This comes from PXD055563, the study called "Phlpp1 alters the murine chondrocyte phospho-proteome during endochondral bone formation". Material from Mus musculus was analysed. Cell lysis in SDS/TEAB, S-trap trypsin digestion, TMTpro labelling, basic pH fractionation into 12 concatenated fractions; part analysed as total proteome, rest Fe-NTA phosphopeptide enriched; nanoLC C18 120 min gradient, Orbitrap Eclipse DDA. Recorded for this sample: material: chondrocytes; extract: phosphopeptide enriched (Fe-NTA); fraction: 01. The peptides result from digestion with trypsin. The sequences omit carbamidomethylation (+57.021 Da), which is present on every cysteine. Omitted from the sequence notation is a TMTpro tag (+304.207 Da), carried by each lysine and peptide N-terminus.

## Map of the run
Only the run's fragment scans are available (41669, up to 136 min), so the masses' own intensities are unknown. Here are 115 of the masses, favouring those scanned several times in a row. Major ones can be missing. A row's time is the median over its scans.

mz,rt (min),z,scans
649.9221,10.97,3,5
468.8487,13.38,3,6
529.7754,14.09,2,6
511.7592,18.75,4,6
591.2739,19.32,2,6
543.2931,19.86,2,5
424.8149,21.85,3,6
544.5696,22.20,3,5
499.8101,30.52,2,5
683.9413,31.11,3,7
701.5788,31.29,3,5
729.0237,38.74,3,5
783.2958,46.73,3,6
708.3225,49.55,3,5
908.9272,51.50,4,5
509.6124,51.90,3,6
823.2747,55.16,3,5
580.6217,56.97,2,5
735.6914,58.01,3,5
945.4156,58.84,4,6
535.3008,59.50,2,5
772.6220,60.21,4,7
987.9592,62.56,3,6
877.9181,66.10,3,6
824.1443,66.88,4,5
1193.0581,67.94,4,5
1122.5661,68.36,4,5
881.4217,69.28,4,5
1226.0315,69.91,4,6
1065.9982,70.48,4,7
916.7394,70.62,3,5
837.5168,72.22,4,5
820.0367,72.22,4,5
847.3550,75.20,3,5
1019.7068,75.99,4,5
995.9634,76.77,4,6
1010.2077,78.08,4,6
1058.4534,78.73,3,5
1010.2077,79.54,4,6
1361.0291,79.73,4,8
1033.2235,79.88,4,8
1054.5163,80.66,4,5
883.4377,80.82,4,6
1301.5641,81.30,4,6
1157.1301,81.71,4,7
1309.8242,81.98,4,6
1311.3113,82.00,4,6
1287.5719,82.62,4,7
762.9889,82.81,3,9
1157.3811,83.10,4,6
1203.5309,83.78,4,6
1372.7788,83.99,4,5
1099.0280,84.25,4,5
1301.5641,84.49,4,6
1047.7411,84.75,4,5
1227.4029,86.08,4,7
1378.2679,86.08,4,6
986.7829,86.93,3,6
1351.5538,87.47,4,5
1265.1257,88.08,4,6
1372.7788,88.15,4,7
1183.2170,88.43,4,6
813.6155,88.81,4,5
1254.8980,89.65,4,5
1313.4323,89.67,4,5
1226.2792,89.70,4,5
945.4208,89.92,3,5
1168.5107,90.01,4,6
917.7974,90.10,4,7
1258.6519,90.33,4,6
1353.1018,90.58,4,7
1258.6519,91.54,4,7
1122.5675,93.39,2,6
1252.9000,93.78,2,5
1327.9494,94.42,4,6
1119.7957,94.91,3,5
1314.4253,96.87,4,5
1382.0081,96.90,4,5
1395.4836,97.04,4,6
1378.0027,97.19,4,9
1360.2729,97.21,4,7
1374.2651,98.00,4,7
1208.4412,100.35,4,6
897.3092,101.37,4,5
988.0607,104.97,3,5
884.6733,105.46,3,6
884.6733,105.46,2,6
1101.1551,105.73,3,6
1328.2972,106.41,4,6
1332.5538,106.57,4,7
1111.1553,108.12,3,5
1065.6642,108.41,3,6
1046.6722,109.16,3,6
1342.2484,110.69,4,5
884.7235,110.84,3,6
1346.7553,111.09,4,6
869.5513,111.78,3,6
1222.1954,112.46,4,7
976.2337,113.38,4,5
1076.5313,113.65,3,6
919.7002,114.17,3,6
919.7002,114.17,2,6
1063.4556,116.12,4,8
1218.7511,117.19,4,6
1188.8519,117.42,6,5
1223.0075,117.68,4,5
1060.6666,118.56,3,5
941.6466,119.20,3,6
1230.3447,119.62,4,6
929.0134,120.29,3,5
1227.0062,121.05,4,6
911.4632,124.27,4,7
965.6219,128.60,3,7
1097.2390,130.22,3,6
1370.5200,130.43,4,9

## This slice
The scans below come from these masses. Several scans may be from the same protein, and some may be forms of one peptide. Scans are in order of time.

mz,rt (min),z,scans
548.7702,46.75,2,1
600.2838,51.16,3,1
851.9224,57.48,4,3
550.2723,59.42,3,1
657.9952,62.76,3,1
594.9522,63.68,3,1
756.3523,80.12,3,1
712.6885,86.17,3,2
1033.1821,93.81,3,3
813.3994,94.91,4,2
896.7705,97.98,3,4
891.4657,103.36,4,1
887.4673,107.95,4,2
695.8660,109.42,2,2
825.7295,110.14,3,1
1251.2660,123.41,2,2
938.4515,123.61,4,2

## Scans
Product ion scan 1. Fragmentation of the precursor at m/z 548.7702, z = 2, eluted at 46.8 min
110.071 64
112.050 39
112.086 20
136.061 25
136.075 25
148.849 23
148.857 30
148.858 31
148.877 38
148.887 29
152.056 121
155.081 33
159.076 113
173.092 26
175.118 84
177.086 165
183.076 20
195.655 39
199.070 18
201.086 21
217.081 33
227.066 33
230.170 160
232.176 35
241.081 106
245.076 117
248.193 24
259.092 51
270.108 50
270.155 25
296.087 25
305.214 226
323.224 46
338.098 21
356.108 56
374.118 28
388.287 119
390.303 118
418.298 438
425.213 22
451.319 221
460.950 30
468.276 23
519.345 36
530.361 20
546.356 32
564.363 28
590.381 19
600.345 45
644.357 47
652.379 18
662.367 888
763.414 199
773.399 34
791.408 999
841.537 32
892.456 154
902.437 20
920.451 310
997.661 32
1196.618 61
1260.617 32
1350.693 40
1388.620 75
Peptide call: IEDEEAS
Chance of being right: 0.90
Peak identities: 159.076: y2-18, 173.092: int. EA-28, 177.086: y2, 183.076: int. EA-18, 201.086: int. EA, 217.081: int. ED-28, 227.066: int. ED-18, 241.081: int. EE-18, 245.076: int. ED, 259.092: int. EE, 305.214: tag ion, 356.108: int. EDE-18, 374.118: int. EDE, 390.303: a1, 418.298: b1, 519.345: a2, 644.357: b3-18, 662.367: b3, 763.414: a4, 773.399: b4-18, 791.408: b4, 892.456: a5, 902.437: b5-18, 920.451: b5

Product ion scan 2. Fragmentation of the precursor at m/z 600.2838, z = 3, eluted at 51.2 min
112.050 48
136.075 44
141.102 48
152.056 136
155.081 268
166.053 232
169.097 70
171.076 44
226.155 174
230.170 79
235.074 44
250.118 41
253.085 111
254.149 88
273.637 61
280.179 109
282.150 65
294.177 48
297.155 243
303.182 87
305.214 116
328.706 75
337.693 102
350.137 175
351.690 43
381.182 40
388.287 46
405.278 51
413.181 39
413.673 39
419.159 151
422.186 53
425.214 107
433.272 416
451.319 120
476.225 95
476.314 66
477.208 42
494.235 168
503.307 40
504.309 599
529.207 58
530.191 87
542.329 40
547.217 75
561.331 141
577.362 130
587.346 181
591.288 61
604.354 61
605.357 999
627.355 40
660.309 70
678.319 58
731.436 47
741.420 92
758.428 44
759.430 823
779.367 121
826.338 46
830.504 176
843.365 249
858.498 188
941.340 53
Peptide call: QATPGVPAQQS(+79.97)PSM(+15.99)
Chance of being right: 0.99
Peak identities: 141.102: int. PA-28, 155.081: int. PG, 166.053: y1, 169.097: int. PA, 235.074: y2-18, 253.085: y2, 254.149: int. PGV, 297.155: int. PAQ, 305.214: tag ion, 350.137: y3, 405.278: a1, 419.159: y4-98, 425.214: int. PAQQ, 433.272: b1, 476.314: a2, 504.309: b2, 547.217: y5-98, 577.362: a3, 587.346: b3-18, 605.357: b3, 731.436: a5, 741.420: b5-18, 759.430: b5, 830.504: a6, 843.365: y8-98, 858.498: b6, 941.340: y8

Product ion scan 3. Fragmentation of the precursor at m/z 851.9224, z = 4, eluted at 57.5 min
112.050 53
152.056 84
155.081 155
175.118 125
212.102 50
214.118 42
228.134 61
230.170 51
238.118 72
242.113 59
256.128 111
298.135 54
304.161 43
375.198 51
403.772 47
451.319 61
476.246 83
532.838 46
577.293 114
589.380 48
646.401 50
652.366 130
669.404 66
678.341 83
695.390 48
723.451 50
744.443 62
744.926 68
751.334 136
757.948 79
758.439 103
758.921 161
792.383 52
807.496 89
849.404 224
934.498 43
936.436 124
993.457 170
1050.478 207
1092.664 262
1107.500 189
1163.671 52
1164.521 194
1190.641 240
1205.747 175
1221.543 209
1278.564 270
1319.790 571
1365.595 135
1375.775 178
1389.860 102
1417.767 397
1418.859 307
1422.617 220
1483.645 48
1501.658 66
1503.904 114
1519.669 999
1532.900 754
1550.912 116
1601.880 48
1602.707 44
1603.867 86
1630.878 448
Peptide call: KS(+79.97)TGQLNVNPGTPGSGGGGGGSGNTTTAER
Chance of being right: 0.90
Other contenders: KST(+79.97)GQLNVNPGTPGSGGGGGGSGNTTTAER 0.10
Peak identities, taking the likeliest candidate: 155.081: int. PG, 175.118: y1, 212.102: int. NP, 214.118: int. NV, 228.134: int. LN, 238.118: int. PGT-18, 242.113: int. PGS, 256.128: int. PGT, 304.161: y2, 375.198: y3, 403.772: b2-98(2+), 476.246: y4, 577.293: y5, 652.366: b6(2+), 678.341: y6, 751.334: y18-18(2+), 758.921: b8(2+), 792.383: y7, 849.404: y8, 934.498: b12-18(2+), 936.436: y9, 993.457: y10, 1050.478: y11, 1092.664: b5-98, 1107.500: y12, 1164.521: y13, 1190.641: b5, 1205.747: b6-98, 1221.543: y14, 1278.564: y15, 1319.790: b7-98, 1365.595: y16, 1417.767: b7, 1418.859: b8-98, 1422.617: y17, 1501.658: y18-18, 1519.669: y18, 1532.900: b9-98, 1602.707: y19-18, 1630.878: b9

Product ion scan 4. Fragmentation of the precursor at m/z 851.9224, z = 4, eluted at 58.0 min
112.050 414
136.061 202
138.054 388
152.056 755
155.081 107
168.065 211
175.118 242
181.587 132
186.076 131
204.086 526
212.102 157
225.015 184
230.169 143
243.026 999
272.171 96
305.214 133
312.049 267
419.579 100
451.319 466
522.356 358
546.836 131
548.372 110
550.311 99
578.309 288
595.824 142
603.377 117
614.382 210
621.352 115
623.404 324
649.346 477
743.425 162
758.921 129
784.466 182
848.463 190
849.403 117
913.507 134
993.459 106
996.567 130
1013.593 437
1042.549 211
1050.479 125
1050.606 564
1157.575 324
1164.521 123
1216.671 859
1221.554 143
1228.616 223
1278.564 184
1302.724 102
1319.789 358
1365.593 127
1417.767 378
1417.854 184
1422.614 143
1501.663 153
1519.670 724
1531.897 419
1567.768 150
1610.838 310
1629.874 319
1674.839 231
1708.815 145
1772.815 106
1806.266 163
The same precursor as scan 3 and at about the same time. The peaks in common include scan 3's y10, y11, y13, y14, y15, y16, y17 and y18.
Peptide call: KS(+79.97)TGQLNVNPGTPGSGGGGGGSGNTTTAER
Chance of being right: 0.55
Other contenders: KST(+79.97)GQLNVNPGTPGSGGGGGGSGNTTTAER 0.35
Peak identities, taking the likeliest candidate: 175.118: y1, 305.214: tag ion, 546.836: b5-98(2+), 595.824: b5(2+), 603.377: b6-98(2+), 758.921: b8(2+), 849.403: y8, 993.459: y10, 1050.479: y11, 1164.521: y13, 1221.554: y14, 1278.564: y15, 1319.789: b7-98, 1365.593: y16, 1417.767: b7, 1422.614: y17, 1501.663: y18-18, 1519.670: y18

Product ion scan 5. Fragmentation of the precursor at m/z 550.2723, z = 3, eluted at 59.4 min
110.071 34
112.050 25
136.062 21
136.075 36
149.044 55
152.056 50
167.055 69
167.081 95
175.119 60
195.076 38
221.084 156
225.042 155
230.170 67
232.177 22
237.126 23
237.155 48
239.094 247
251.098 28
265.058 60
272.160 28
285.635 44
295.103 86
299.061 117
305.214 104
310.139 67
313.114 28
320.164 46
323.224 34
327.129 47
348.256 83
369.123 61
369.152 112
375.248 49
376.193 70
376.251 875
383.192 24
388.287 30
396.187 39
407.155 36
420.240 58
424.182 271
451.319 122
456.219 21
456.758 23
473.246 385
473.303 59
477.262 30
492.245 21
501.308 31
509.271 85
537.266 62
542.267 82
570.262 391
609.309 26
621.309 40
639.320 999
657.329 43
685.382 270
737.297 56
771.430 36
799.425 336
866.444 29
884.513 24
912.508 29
Peptide call: APPDNLPS(+79.97)PGGSR
Chance of being right: 0.99
Peak identities: 175.119: y1, 237.126: y5(2+), 265.058: int. PS(+79.97), 305.214: tag ion, 310.139: int. PPD, 320.164: y7-98(2+), 327.129: int. PDN, 348.256: a1, 369.152: y7(2+), 376.193: y4, 376.251: b1, 424.182: int. PPDN, 456.219: y5-17, 473.246: y5, 473.303: b2, 537.266: int. PPDNL, 542.267: y6-98, 639.320: y7-98, 685.382: b4, 737.297: y7, 771.430: a5, 799.425: b5, 866.444: y9-98, 884.513: a6, 912.508: b6

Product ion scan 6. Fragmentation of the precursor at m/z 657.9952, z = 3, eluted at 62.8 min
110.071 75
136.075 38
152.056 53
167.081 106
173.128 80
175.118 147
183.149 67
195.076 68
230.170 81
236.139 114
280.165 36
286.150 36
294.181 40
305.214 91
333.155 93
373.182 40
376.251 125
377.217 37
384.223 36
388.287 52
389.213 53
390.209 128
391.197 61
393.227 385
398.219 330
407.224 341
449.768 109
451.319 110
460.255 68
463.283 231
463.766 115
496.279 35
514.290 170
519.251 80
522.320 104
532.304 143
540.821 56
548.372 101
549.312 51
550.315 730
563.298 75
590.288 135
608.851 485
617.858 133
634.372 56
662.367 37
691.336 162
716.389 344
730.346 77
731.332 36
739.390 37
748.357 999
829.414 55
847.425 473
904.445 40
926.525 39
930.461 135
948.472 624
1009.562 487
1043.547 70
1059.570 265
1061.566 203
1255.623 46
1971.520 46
Peptide call: ASSPS(+79.97)PLTVGTAESQR
Chance of being right: 0.98
Peak identities: 175.118: y1, 286.150: y2-17, 305.214: tag ion, 373.182: y3-17, 376.251: b1, 390.209: y3, 463.283: b2, 519.251: y4, 522.320: a3, 532.304: b3-18, 550.315: b3, 590.288: y5, 691.336: y6, 716.389: b5-98, 730.346: y7-18, 731.332: y7-17, 748.357: y7, 829.414: y8-18, 847.425: y8, 926.525: b7-98, 930.461: y9-18, 948.472: y9, 1043.547: y10-18, 1061.566: y10

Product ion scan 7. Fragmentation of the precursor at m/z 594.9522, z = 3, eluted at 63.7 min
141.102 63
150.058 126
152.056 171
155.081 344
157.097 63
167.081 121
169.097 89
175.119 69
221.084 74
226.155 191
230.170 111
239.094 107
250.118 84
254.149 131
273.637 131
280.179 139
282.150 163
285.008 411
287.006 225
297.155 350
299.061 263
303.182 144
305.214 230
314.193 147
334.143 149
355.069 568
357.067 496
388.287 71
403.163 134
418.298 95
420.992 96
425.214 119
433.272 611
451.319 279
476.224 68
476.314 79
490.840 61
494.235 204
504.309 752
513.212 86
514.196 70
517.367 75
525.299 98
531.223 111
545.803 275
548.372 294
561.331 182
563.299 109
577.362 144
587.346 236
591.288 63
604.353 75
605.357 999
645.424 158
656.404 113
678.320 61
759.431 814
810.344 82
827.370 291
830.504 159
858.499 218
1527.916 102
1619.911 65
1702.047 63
Relative to scan 2, the neutral mass is about 15.99 Da lighter. The peaks in common include that scan's b1, b2, b3, b5 and b6. Shifted by that mass: that scan's y1 to 150.058, y3 to 334.143.
Peptide call: QATPGVPAQQS(+79.97)PSM
Chance of being right: 0.98
Peak identities: 150.058: y1, 254.149: int. PGV, 297.155: int. PAQ, 305.214: tag ion, 334.143: y3, 403.163: y4-98, 425.214: int. PAQQ, 433.272: b1, 476.314: a2, 504.309: b2, 531.223: y5-98, 577.362: a3, 587.346: b3-18, 605.357: b3, 759.431: b5, 827.370: y8-98, 830.504: a6, 858.499: b6

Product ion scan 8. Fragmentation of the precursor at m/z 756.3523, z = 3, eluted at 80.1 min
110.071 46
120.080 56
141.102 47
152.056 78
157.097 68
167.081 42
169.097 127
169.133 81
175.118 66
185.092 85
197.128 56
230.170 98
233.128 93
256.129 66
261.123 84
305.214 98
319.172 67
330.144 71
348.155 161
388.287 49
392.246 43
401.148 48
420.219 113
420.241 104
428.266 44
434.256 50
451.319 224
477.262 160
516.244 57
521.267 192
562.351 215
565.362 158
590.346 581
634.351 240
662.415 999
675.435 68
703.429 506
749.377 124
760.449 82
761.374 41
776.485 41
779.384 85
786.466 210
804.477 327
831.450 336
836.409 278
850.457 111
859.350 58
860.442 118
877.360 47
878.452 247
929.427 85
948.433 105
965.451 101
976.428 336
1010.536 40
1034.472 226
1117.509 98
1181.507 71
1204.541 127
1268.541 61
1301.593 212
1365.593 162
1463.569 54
Peptide call: DGLLTPSM(+15.99)S(+79.97)ESDLTTSGR
Chance of being right: 0.90
Other contenders: DGLLTPS(+79.97)M(+15.99)SESDLTTSGR 0.10
Peak identities, taking the likeliest candidate: 157.097: int. PS-28, 167.081: int. PS-18, 175.118: y1, 185.092: int. PS, 305.214: tag ion, 319.172: y3, 392.246: a1, 420.219: y4, 420.241: b1, 477.262: b2, 521.267: y5, 562.351: a3, 590.346: b3, 634.351: y6, 675.435: a4, 703.429: b4, 749.377: y7, 776.485: a5, 786.466: b5-18, 804.477: b5, 836.409: y8, 948.433: y9-17, 965.451: y9, 1034.472: y10-98, 1181.507: y11-98, 1268.541: y12-98, 1365.593: y13-98, 1463.569: y13

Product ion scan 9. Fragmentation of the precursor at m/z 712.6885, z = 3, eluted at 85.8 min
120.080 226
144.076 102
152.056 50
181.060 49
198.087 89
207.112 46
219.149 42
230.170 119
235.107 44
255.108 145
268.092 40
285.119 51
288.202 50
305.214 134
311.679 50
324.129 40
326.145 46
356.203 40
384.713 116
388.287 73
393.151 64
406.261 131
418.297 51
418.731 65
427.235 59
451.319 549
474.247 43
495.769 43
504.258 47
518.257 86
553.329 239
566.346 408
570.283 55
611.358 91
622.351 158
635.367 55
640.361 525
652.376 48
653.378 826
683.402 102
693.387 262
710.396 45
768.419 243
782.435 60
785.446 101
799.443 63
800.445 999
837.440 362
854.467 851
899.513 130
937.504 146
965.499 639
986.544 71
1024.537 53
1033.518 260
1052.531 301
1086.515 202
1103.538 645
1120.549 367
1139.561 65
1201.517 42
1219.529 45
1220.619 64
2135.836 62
Peptide call: TFSAGS(+79.97)QSSVFSDK
Chance of being right: 0.95
Peak identities: 120.080: Imm-F, 207.112: int. FS-28, 235.107: int. FS, 305.214: tag ion, 406.261: b1, 451.319: y1, 553.329: b2, 566.346: y2, 622.351: b3-18, 635.367: y3-18, 640.361: b3, 653.378: y3, 693.387: b4-18, 768.419: b5, 782.435: y4-18, 800.445: y4, 837.440: b6-98, 899.513: y5, 965.499: b7-98, 986.544: y6, 1052.531: b8-98, 1139.561: b9-98, 1219.529: b9-18

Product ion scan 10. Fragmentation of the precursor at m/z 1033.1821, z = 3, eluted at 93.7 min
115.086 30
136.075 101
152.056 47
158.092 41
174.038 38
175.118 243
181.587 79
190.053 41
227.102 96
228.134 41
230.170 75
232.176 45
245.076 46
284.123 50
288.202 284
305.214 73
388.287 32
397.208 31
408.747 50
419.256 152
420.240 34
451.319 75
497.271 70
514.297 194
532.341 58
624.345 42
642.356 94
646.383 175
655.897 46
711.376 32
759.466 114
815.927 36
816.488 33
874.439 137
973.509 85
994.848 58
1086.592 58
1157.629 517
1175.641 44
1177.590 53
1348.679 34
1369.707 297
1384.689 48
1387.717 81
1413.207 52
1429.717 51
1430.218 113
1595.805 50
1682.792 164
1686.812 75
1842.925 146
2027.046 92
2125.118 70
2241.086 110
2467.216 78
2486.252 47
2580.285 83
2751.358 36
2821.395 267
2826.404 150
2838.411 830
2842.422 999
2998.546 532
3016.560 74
Peptide call: NLNIGSSYAYSRPDALVYS(+79.97)QPEIR
Chance of being right: 0.99
Peak identities: 136.075: Imm-Y, 158.092: y1-17, 175.118: y1, 227.102: int. PE, 228.134: int. LN, 284.123: int. PDA, 288.202: y2, 305.214: tag ion, 397.208: int. PDAL, 419.256: b1, 497.271: y4-17, 514.297: y4, 532.341: b2, 624.345: y5-18, 642.356: y5, 646.383: b3, 711.376: y6-98, 759.466: b4, 815.927: b12(2+), 816.488: b5, 874.439: y7-98, 1086.592: y9-98, 1157.629: y10-98, 1177.590: y21-98(2+), 1369.707: b10-18, 1387.717: b10, 1842.925: b14, 2027.046: b16, 2241.086: y20-98, 2486.252: b20-98

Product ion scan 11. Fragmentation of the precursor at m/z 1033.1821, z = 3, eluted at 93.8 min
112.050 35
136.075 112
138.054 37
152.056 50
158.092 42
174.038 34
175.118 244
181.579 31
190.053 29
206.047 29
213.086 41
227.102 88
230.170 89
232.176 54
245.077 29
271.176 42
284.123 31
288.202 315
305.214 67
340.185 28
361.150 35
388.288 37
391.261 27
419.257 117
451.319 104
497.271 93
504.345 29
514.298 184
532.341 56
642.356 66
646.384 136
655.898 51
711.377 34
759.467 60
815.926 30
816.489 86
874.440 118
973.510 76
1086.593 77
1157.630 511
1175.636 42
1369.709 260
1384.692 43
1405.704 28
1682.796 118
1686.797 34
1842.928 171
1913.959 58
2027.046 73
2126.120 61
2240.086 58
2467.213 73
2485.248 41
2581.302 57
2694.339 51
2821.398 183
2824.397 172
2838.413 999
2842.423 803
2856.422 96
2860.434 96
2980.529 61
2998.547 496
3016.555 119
Same precursor as scan 10 and at about the same time. The peaks in common include that scan's b5, b12(2+), b14, b16, y1, y2, y4 and y5.
Peptide call: NLNIGSSYAYSRPDALVYS(+79.97)QPEIR
Chance of being right: 0.99
Peak identities: 136.075: Imm-Y, 158.092: y1-17, 175.118: y1, 213.086: int. PD, 227.102: int. PE, 271.176: y2-17, 284.123: int. PDA, 288.202: y2, 305.214: tag ion, 340.185: int. PEI, 391.261: a1, 419.257: b1, 497.271: y4-17, 504.345: a2, 514.298: y4, 532.341: b2, 642.356: y5, 646.384: b3, 711.377: y6-98, 759.467: b4, 815.926: b12(2+), 816.489: b5, 874.440: y7-98, 1086.593: y9-98, 1157.630: y10-98, 1369.709: b10-18, 1842.928: b14, 1913.959: b15, 2027.046: b16, 2126.120: b17, 2581.302: y23-98

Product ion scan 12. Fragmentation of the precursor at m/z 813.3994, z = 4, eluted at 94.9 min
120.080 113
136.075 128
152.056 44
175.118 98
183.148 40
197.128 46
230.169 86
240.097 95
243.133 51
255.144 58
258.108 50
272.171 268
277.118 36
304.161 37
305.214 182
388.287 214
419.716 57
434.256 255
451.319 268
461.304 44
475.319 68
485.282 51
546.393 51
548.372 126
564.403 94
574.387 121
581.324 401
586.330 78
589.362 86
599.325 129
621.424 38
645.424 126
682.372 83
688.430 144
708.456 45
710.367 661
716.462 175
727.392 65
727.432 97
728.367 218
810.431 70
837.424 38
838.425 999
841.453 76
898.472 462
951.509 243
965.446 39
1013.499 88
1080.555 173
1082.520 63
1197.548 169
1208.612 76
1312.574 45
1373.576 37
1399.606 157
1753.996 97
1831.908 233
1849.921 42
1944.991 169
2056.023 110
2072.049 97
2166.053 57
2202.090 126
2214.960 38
Peptide call: EFEQIEQLKS(+79.97)DDSN(+0.98)GIENNVPR
Chance of being right: 0.90
Peak identities: 120.080: Imm-F, 175.118: y1, 197.128: int. VP, 240.097: int. EQ-18, 243.133: int. IE, 255.144: y2-17, 258.108: int. EQ, 272.171: y2, 277.118: int. FE, 305.214: tag ion, 434.256: b1, 485.282: y4, 546.393: int. LK, 581.324: b2, 599.325: y5, 682.372: a3, 710.367: b3, 728.367: y6, 810.431: a4, 838.425: b4, 841.453: y7, 898.472: y8, 951.509: b5, 965.446: y14(2+), 1013.499: y9, 1080.555: b6, 1082.520: y10-18, 1197.548: y11-18, 1208.612: b7, 1312.574: y12-18, 1399.606: y13-98, 1753.996: b9, 1831.908: y14-98, 1944.991: y15-98, 2202.090: y17-98

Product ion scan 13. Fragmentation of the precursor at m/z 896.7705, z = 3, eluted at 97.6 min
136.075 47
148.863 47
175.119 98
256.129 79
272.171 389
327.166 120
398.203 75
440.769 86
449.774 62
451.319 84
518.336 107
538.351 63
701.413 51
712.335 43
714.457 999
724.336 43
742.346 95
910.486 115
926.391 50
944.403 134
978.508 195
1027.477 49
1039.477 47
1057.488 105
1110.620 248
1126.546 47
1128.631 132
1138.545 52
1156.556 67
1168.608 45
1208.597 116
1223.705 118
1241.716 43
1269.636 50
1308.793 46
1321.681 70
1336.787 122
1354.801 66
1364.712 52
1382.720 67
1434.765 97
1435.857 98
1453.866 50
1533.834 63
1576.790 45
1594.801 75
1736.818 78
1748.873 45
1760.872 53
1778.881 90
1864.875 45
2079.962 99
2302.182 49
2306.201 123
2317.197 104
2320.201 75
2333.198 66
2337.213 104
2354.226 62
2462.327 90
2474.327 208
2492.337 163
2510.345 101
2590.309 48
Peptide call: GRLT(+79.97)PSPDIIVLSDNEASS(+79.97)PR
Chance of being right: 0.80
Other contenders: GRLTPS(+79.97)PDIIVLSDNEASS(+79.97)PR 0.10; GRLT(+79.97)PSPDIIVLSDNEAS(+79.97)SPR 0.05
Peak identities, taking the likeliest candidate: 175.119: y1, 272.171: y2, 398.203: b4-17(2+), 449.774: b6-98(2+), 518.336: b2, 714.457: b4-98, 742.346: y7-98, 944.403: y9-98, 978.508: b6-18, 1057.488: y10-98, 1110.620: b8-98, 1156.556: y11-98, 1208.597: b8, 1223.705: b9-98, 1269.636: y12-98, 1321.681: b9, 1336.787: b10-98, 1382.720: y13-98, 1434.765: b10, 1435.857: b11-98, 1533.834: b11, 1594.801: y15-98, 1778.881: y17-98

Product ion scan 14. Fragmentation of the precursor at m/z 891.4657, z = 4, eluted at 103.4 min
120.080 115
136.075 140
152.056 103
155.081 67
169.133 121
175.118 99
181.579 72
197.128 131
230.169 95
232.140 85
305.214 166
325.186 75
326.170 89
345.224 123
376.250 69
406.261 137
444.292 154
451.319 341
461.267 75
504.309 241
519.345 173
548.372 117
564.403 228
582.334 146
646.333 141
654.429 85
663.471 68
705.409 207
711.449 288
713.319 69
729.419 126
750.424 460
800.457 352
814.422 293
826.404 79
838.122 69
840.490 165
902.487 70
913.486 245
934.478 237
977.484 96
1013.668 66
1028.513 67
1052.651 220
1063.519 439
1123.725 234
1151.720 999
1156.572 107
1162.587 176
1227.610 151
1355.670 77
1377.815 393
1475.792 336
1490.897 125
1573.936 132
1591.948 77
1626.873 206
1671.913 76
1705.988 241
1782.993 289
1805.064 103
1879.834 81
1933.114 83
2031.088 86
Peptide call: RPVVGAVS(+79.97)VPELTNVQLQAQDYPAPNIM(+15.99)R
Chance of being right: 0.90
Peak identities: 136.075: Imm-Y, 175.118: y1, 305.214: tag ion, 325.186: int. PNI, 326.170: int. VPE, 582.334: y5-64, 646.333: y5, 750.424: y7-64, 814.422: y7, 902.487: b14(2+), 913.486: y8-64, 977.484: y8, 1028.513: y9-64, 1052.651: b8-98, 1151.720: b9-98, 1156.572: y10-64, 1227.610: y11-64, 1355.670: y12-64, 1377.815: b11-98, 1475.792: b11, 1490.897: b12-98, 1591.948: b13-98, 1671.913: b13-18, 1705.988: b14-98, 1805.064: b15-98, 1933.114: b16-98, 2031.088: b16

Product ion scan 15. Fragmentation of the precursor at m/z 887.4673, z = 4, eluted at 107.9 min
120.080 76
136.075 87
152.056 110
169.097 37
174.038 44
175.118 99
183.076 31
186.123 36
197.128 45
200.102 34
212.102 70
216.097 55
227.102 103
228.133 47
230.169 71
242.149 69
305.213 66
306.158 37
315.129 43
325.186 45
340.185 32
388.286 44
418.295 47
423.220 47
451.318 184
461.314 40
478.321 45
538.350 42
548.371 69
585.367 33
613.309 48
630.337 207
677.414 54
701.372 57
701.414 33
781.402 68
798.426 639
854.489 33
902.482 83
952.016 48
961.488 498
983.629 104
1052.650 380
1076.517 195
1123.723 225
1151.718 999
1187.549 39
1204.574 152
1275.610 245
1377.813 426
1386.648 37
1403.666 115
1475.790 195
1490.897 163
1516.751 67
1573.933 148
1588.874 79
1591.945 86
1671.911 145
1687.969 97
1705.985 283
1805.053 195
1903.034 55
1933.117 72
Against scan 14, the neutral mass is about 15.99 Da lighter. Recurring here: that scan's b11, b14(2+) and y1. Shifted by that mass: scan 14's y5 to 630.337, y7 to 798.426, y8 to 961.488.
Peptide call: RPVVGAVS(+79.97)VPELTNVQLQAQDYPAPNIMR
Chance of being right: 0.99
Peak identities: 136.075: Imm-Y, 169.097: int. PA, 175.118: y1, 197.128: int. PV, 200.102: int. QA, 212.102: int. PN, 216.097: int. TN, 227.102: int. PE, 228.133: int. VQ, 242.149: int. QL, 305.213: tag ion, 306.158: y2, 315.129: int. AQD, 325.186: int. PNI, 340.185: int. PEL, 461.314: b1, 613.309: y5-17, 630.337: y5, 701.372: y6, 781.402: y7-17, 798.426: y7, 902.482: b14(2+), 952.016: b15(2+), 961.488: y8, 983.629: b7, 1052.650: b8-98, 1076.517: y9, 1151.718: b9-98, 1187.549: y10-17, 1204.574: y10, 1275.610: y11, 1377.813: b11-98, 1386.648: y12-17, 1403.666: y12, 1475.790: b11, 1490.897: b12-98, 1516.751: y13, 1588.874: b12, 1591.945: b13-98, 1671.911: b13-18, 1705.985: b14-98, 1805.053: b15-98, 1903.034: b15, 1933.117: b16-98

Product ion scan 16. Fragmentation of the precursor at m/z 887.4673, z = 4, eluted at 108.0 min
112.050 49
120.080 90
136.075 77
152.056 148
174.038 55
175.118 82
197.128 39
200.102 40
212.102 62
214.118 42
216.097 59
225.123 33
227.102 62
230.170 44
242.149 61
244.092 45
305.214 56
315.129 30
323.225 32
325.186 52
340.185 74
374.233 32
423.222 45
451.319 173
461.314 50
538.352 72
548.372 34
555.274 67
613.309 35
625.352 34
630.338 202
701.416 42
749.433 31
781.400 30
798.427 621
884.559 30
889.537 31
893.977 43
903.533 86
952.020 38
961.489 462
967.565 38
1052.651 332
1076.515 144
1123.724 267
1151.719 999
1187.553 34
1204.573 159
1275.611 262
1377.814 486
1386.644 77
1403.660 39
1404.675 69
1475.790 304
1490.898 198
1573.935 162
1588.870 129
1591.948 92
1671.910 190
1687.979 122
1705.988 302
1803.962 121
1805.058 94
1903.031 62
Same precursor as scan 15 and at about the same time. Recurring here: that scan's y1, y5, y7, y8, y9, y10, y11 and y12.
Peptide call: RPVVGAVS(+79.97)VPELTNVQLQAQDYPAPNIMR
Chance of being right: 0.99
Peak identities: 136.075: Imm-Y, 175.118: y1, 197.128: int. PV, 200.102: int. QA, 212.102: int. PN, 214.118: int. NV, 216.097: int. TN, 227.102: int. PE, 242.149: int. QL, 244.092: int. QD, 305.214: tag ion, 315.129: int. AQD, 325.186: int. PNI, 340.185: int. PEL, 461.314: b1, 555.274: int. PELTN, 613.309: y5-17, 625.352: b9(2+), 630.338: y5, 781.400: y7-17, 798.427: y7, 884.559: b6, 893.977: b14-17(2+), 952.020: b15(2+), 961.489: y8, 1052.651: b8-98, 1076.515: y9, 1151.719: b9-98, 1187.553: y10-17, 1204.573: y10, 1275.611: y11, 1377.814: b11-98, 1386.644: y12-17, 1403.660: y12, 1475.790: b11, 1490.898: b12-98, 1588.870: b12, 1591.948: b13-98, 1671.910: b13-18, 1705.988: b14-98, 1803.962: b14, 1805.058: b15-98, 1903.031: b15

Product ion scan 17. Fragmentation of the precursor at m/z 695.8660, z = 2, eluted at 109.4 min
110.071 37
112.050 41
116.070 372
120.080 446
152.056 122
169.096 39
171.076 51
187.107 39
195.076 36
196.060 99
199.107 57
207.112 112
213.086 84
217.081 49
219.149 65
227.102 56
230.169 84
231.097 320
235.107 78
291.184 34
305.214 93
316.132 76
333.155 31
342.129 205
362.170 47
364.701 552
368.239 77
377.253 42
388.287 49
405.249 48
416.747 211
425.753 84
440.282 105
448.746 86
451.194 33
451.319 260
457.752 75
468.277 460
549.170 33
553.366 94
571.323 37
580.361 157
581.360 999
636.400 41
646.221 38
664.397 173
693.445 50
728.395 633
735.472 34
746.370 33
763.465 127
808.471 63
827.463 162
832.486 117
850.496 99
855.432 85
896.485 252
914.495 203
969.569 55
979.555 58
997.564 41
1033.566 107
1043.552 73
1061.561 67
Peptide call: YIM(+15.99)VSFVDP
Chance of being right: 0.99
Peak identities: 116.070: y1, 120.080: Imm-F, 169.096: int. VS-18, 187.107: int. VS, 207.112: int. SF-28, 213.086: y2-18, 231.097: y2, 235.107: int. SF, 305.214: tag ion, 362.170: int. FVD, 440.282: a1, 468.277: b1, 553.366: a2, 581.360: b2, 664.397: b3-64, 728.395: b3, 746.370: y7-64, 763.465: b4-64, 827.463: b4, 850.496: b5-64, 896.485: b5-18, 914.495: b5, 997.564: b6-64, 1033.566: a6, 1043.552: b6-18, 1061.561: b6

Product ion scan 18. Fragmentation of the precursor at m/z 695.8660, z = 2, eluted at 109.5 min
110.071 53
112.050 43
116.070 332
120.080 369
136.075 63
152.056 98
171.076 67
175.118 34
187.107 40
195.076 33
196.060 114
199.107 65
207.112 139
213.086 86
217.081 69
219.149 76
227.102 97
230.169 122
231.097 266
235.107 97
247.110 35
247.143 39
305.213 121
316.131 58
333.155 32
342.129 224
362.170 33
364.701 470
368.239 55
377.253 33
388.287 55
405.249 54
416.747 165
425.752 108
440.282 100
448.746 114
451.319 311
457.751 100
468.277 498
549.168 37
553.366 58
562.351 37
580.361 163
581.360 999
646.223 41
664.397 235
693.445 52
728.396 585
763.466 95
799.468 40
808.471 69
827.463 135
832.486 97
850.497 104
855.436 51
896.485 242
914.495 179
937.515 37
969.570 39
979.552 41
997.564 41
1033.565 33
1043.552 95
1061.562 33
Same precursor as scan 17 and at about the same time. Recurring here: that scan's b1, b2, b3, b4, b5, b6, y1 and y2.
Peptide call: YIM(+15.99)VSFVDP
Chance of being right: 0.99
Peak identities: 116.070: y1, 120.080: Imm-F, 136.075: Imm-Y, 187.107: int. VS, 207.112: int. SF-28, 213.086: y2-18, 219.149: int. FV-28, 231.097: y2, 235.107: int. SF, 247.110: int. M(+15.99)V, 247.143: int. FV, 305.213: tag ion, 362.170: int. FVD, 440.282: a1, 468.277: b1, 553.366: a2, 581.360: b2, 664.397: b3-64, 728.396: b3, 763.466: b4-64, 799.468: a4, 827.463: b4, 850.497: b5-64, 896.485: b5-18, 914.495: b5, 997.564: b6-64, 1033.565: a6, 1043.552: b6-18, 1061.562: b6

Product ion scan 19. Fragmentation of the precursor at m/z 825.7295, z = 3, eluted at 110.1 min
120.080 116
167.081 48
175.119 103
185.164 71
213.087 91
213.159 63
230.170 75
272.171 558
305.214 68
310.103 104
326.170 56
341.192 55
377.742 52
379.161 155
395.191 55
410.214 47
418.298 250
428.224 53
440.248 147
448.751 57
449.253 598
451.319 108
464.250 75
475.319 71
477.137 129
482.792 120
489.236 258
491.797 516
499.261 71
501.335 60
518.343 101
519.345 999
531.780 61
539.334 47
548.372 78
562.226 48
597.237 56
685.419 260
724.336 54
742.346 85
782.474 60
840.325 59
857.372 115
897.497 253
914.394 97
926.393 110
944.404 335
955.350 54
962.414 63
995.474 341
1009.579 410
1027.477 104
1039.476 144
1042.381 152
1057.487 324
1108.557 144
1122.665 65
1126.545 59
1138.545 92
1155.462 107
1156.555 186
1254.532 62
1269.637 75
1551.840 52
Peptide call: LTPS(+79.97)PDIIVLSDNEASS(+79.97)PR
Chance of being right: 0.98
Peak identities: 175.119: y1, 185.164: int. IV-28, 213.087: int. PD, 213.159: int. IV, 272.171: y2, 305.214: tag ion, 326.170: int. PDI, 341.192: y3-98, 418.298: b1, 428.224: y4-98, 477.137: int. PS(+79.97)PD, 499.261: y5-98, 501.335: b2-18, 519.345: b2, 597.237: y5, 685.419: b4-98, 742.346: y7-98, 782.474: b5-98, 840.325: y7, 857.372: y8-98, 897.497: b6-98, 944.404: y9-98, 955.350: y8, 995.474: b6, 1042.381: y9, 1057.487: y10-98, 1108.557: b7, 1155.462: y10, 1156.555: y11-98, 1254.532: y11, 1269.637: y12-98

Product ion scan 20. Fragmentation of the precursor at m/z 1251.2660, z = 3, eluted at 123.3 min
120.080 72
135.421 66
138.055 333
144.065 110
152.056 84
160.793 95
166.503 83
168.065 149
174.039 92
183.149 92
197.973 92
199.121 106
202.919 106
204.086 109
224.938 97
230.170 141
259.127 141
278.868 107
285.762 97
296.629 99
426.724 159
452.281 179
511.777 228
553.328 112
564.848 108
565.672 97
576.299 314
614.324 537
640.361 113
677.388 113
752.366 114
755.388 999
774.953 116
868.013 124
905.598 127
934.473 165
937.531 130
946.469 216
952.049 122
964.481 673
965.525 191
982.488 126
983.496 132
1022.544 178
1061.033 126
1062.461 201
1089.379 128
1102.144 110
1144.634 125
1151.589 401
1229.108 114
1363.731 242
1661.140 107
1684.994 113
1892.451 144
Peptide call: FTSDPIGEVLVNSGNLSSSVIST(+79.97)PPSS(+79.97)PEVNR isolated at M+1
Chance of being right: 0.40
Other contenders: FTSDPIGEVLVNSGNLSSSVIS(+79.97)TPPSS(+79.97)PEVNR isolated at M+1 0.10; FTSDPIGEVLVNSGNLSS(+79.97)SVISTPPSS(+79.97)PEVNR isolated at M+1 0.10; FTSDPIGEVLVNSGNLSSS(+79.97)VISTPPSS(+79.97)PEVNR isolated at M+1 0.10; another sequence or form 0.30
Peak identities, taking the likeliest candidate: 120.080: Imm-F, 452.281: b1, 553.328: b2, 614.324: y5, 640.361: b3, 755.388: b4, 937.531: a6, 964.481: y9-98, 965.525: b6, 1022.544: b7, 1062.461: y9, 1151.589: b8, 1363.731: b10

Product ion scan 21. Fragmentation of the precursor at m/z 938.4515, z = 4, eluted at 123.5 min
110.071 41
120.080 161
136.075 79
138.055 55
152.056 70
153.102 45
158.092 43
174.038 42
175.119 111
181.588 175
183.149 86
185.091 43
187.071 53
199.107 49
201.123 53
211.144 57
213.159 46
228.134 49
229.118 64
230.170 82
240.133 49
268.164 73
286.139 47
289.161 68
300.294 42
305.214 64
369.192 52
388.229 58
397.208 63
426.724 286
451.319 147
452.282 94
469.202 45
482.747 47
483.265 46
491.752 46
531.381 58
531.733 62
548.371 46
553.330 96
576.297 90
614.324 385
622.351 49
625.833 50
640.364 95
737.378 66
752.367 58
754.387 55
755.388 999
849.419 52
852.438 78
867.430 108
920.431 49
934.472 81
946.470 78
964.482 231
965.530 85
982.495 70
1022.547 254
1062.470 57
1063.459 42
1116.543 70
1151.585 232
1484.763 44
Peptide call: FTSDPIGEVLVNSGNLSSSVIST(+79.97)PPSS(+79.97)PEVNR
Chance of being right: 0.45
Other contenders: FTSDPIGEVLVNSGNLSSSVIST(+79.97)PPS(+79.97)SPEVNR 0.10; FTSDPIGEVLVNSGNLSSSVIS(+79.97)TPPSS(+79.97)PEVNR 0.10; another sequence or form 0.35
Peak identities, taking the likeliest candidate: 120.080: Imm-F, 158.092: y1-17, 175.119: y1, 183.149: int. PI-28, 185.091: int. PS, 187.071: int. GE, 201.123: int. LS, 211.144: int. PI, 213.159: int. VL, 228.134: int. NL, 229.118: int. EV, 268.164: int. PIG, 286.139: int. GEV, 289.161: y2, 305.214: tag ion, 388.229: y3, 397.208: int. PIGE, 452.282: b1, 482.747: y9-98(2+), 531.733: y9(2+), 553.330: b2, 614.324: y5, 622.351: b3-18, 640.364: b3, 737.378: b4-18, 755.388: b4, 852.438: b5, 867.430: y8-98, 964.482: y9-98, 965.530: b6, 1022.547: b7, 1151.585: b8

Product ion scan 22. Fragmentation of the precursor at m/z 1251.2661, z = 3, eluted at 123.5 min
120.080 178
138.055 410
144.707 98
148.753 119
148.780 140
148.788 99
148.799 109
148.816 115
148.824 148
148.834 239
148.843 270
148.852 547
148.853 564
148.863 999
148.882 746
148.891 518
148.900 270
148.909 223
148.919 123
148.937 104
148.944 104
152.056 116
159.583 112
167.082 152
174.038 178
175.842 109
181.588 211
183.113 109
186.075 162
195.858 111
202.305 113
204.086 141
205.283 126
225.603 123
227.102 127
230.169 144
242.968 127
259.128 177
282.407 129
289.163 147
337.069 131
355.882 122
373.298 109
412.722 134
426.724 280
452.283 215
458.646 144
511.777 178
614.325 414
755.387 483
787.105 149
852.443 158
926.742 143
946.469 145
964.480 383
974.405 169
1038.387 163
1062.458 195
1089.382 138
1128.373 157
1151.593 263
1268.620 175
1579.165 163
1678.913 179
Peptide call: FTSDPIGEVLVNSGNLSSSVIST(+79.97)PPSS(+79.97)PEVNR isolated at M+1
Chance of being right: 0.25
Other contenders: FTSDPIGEVLVNSGNLSSSVIS(+79.97)TPPSS(+79.97)PEVNR isolated at M+1 0.10; another sequence or form 0.65
Peak identities, taking the likeliest candidate: 120.080: Imm-F, 289.163: y2, 452.283: b1, 614.325: y5, 755.387: b4, 852.443: b5, 964.480: y9-98, 1062.458: y9, 1151.593: b8

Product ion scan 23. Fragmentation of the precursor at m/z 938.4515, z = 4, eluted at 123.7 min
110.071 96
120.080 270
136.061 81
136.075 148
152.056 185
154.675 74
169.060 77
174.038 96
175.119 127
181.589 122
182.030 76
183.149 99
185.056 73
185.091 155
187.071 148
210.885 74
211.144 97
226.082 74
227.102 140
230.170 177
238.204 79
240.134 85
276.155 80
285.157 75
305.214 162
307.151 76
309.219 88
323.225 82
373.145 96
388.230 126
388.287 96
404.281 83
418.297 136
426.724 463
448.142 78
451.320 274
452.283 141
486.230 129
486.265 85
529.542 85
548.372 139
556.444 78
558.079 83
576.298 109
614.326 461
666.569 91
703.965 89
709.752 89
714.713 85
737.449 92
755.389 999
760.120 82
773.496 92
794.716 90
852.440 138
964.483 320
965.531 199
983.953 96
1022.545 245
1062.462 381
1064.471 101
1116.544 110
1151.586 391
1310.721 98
Peptide call: FTSDPIGEVLVNSGNLSSSVIST(+79.97)PPSS(+79.97)PEVNR
Chance of being right: 0.40
Other contenders: FTSDPIGEVLVNSGNLSSSVIS(+79.97)TPPSS(+79.97)PEVNR 0.15; FTSDPIGEVLVNSGNLSSSVIST(+79.97)PPS(+79.97)SPEVNR 0.10; another sequence or form 0.35
Peak identities, taking the likeliest candidate: 120.080: Imm-F, 175.119: y1, 285.157: int. GNL, 305.214: tag ion, 373.145: int. NSGN, 388.230: y3, 452.283: b1, 614.326: y5, 755.389: b4, 852.440: b5, 964.483: y9-98, 965.531: b6, 1022.545: b7, 1062.462: y9, 1151.586: b8

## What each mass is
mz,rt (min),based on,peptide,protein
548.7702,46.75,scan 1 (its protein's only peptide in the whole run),IEDEEAS,Pcna (rests on one peptide)
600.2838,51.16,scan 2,QATPGVPAQQS(+79.97)PSM(+15.99),Kdm1a
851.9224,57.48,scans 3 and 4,KS(+79.97)TGQLNVNPGTPGSGGGGGGSGNTTTAER (site uncertain),Fry
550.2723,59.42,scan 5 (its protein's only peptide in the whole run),APPDNLPS(+79.97)PGGSR,Atf4 (rests on one peptide)
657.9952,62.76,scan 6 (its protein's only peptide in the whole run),ASSPS(+79.97)PLTVGTAESQR,Dcp1a (rests on one peptide)
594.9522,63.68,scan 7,QATPGVPAQQS(+79.97)PSM,Kdm1a
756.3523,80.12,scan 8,DGLLTPSM(+15.99)S(+79.97)ESDLTTSGR (site uncertain),Ptpn21
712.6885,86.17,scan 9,TFSAGS(+79.97)QSSVFSDK,Ptpn21
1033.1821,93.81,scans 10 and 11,NLNIGSSYAYSRPDALVYS(+79.97)QPEIR,Ptpn21
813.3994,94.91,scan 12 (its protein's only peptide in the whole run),EFEQIEQLKS(+79.97)DDSN(+0.98)GIENNVPR,Emb (rests on one peptide)
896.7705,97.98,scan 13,GRLT(+79.97)PSPDIIVLSDNEASS(+79.97)PR (site uncertain),Gatad2b
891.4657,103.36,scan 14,RPVVGAVS(+79.97)VPELTNVQLQAQDYPAPNIM(+15.99)R,Ptpn21
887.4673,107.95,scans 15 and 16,RPVVGAVS(+79.97)VPELTNVQLQAQDYPAPNIMR,Ptpn21
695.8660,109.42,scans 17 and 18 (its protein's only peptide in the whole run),YIM(+15.99)VSFVDP,Plod3 (rests on one peptide)
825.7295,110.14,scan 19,LTPS(+79.97)PDIIVLSDNEASS(+79.97)PR,Gatad2b
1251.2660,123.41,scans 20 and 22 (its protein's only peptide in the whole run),FTSDPIGEVLVNSGNLSSSVIST(+79.97)PPSS(+79.97)PEVNR isolated at M+1 (only a guess),"Klf6, if the peptide is right (rests on one peptide)"
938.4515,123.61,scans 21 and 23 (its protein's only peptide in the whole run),FTSDPIGEVLVNSGNLSSSVIST(+79.97)PPSS(+79.97)PEVNR (only a guess),"Klf6, if the peptide is right (rests on one peptide)"

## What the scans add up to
- Scans 8, 9, 10, 11, 14, 15 and 16: 4 peptides of Tyrosine-protein phosphatase non-receptor type 21 (Ptpn21, Q62136). These scans cover residues 474-497, 531-559, 668-681 and 791-808 of its 1176 residues.
- Scans 13 and 19: 2 peptides of Transcriptional repressor p66-beta (Gatad2b, Q8VHR5). These scans cover residues 118-138 of its 594 residues.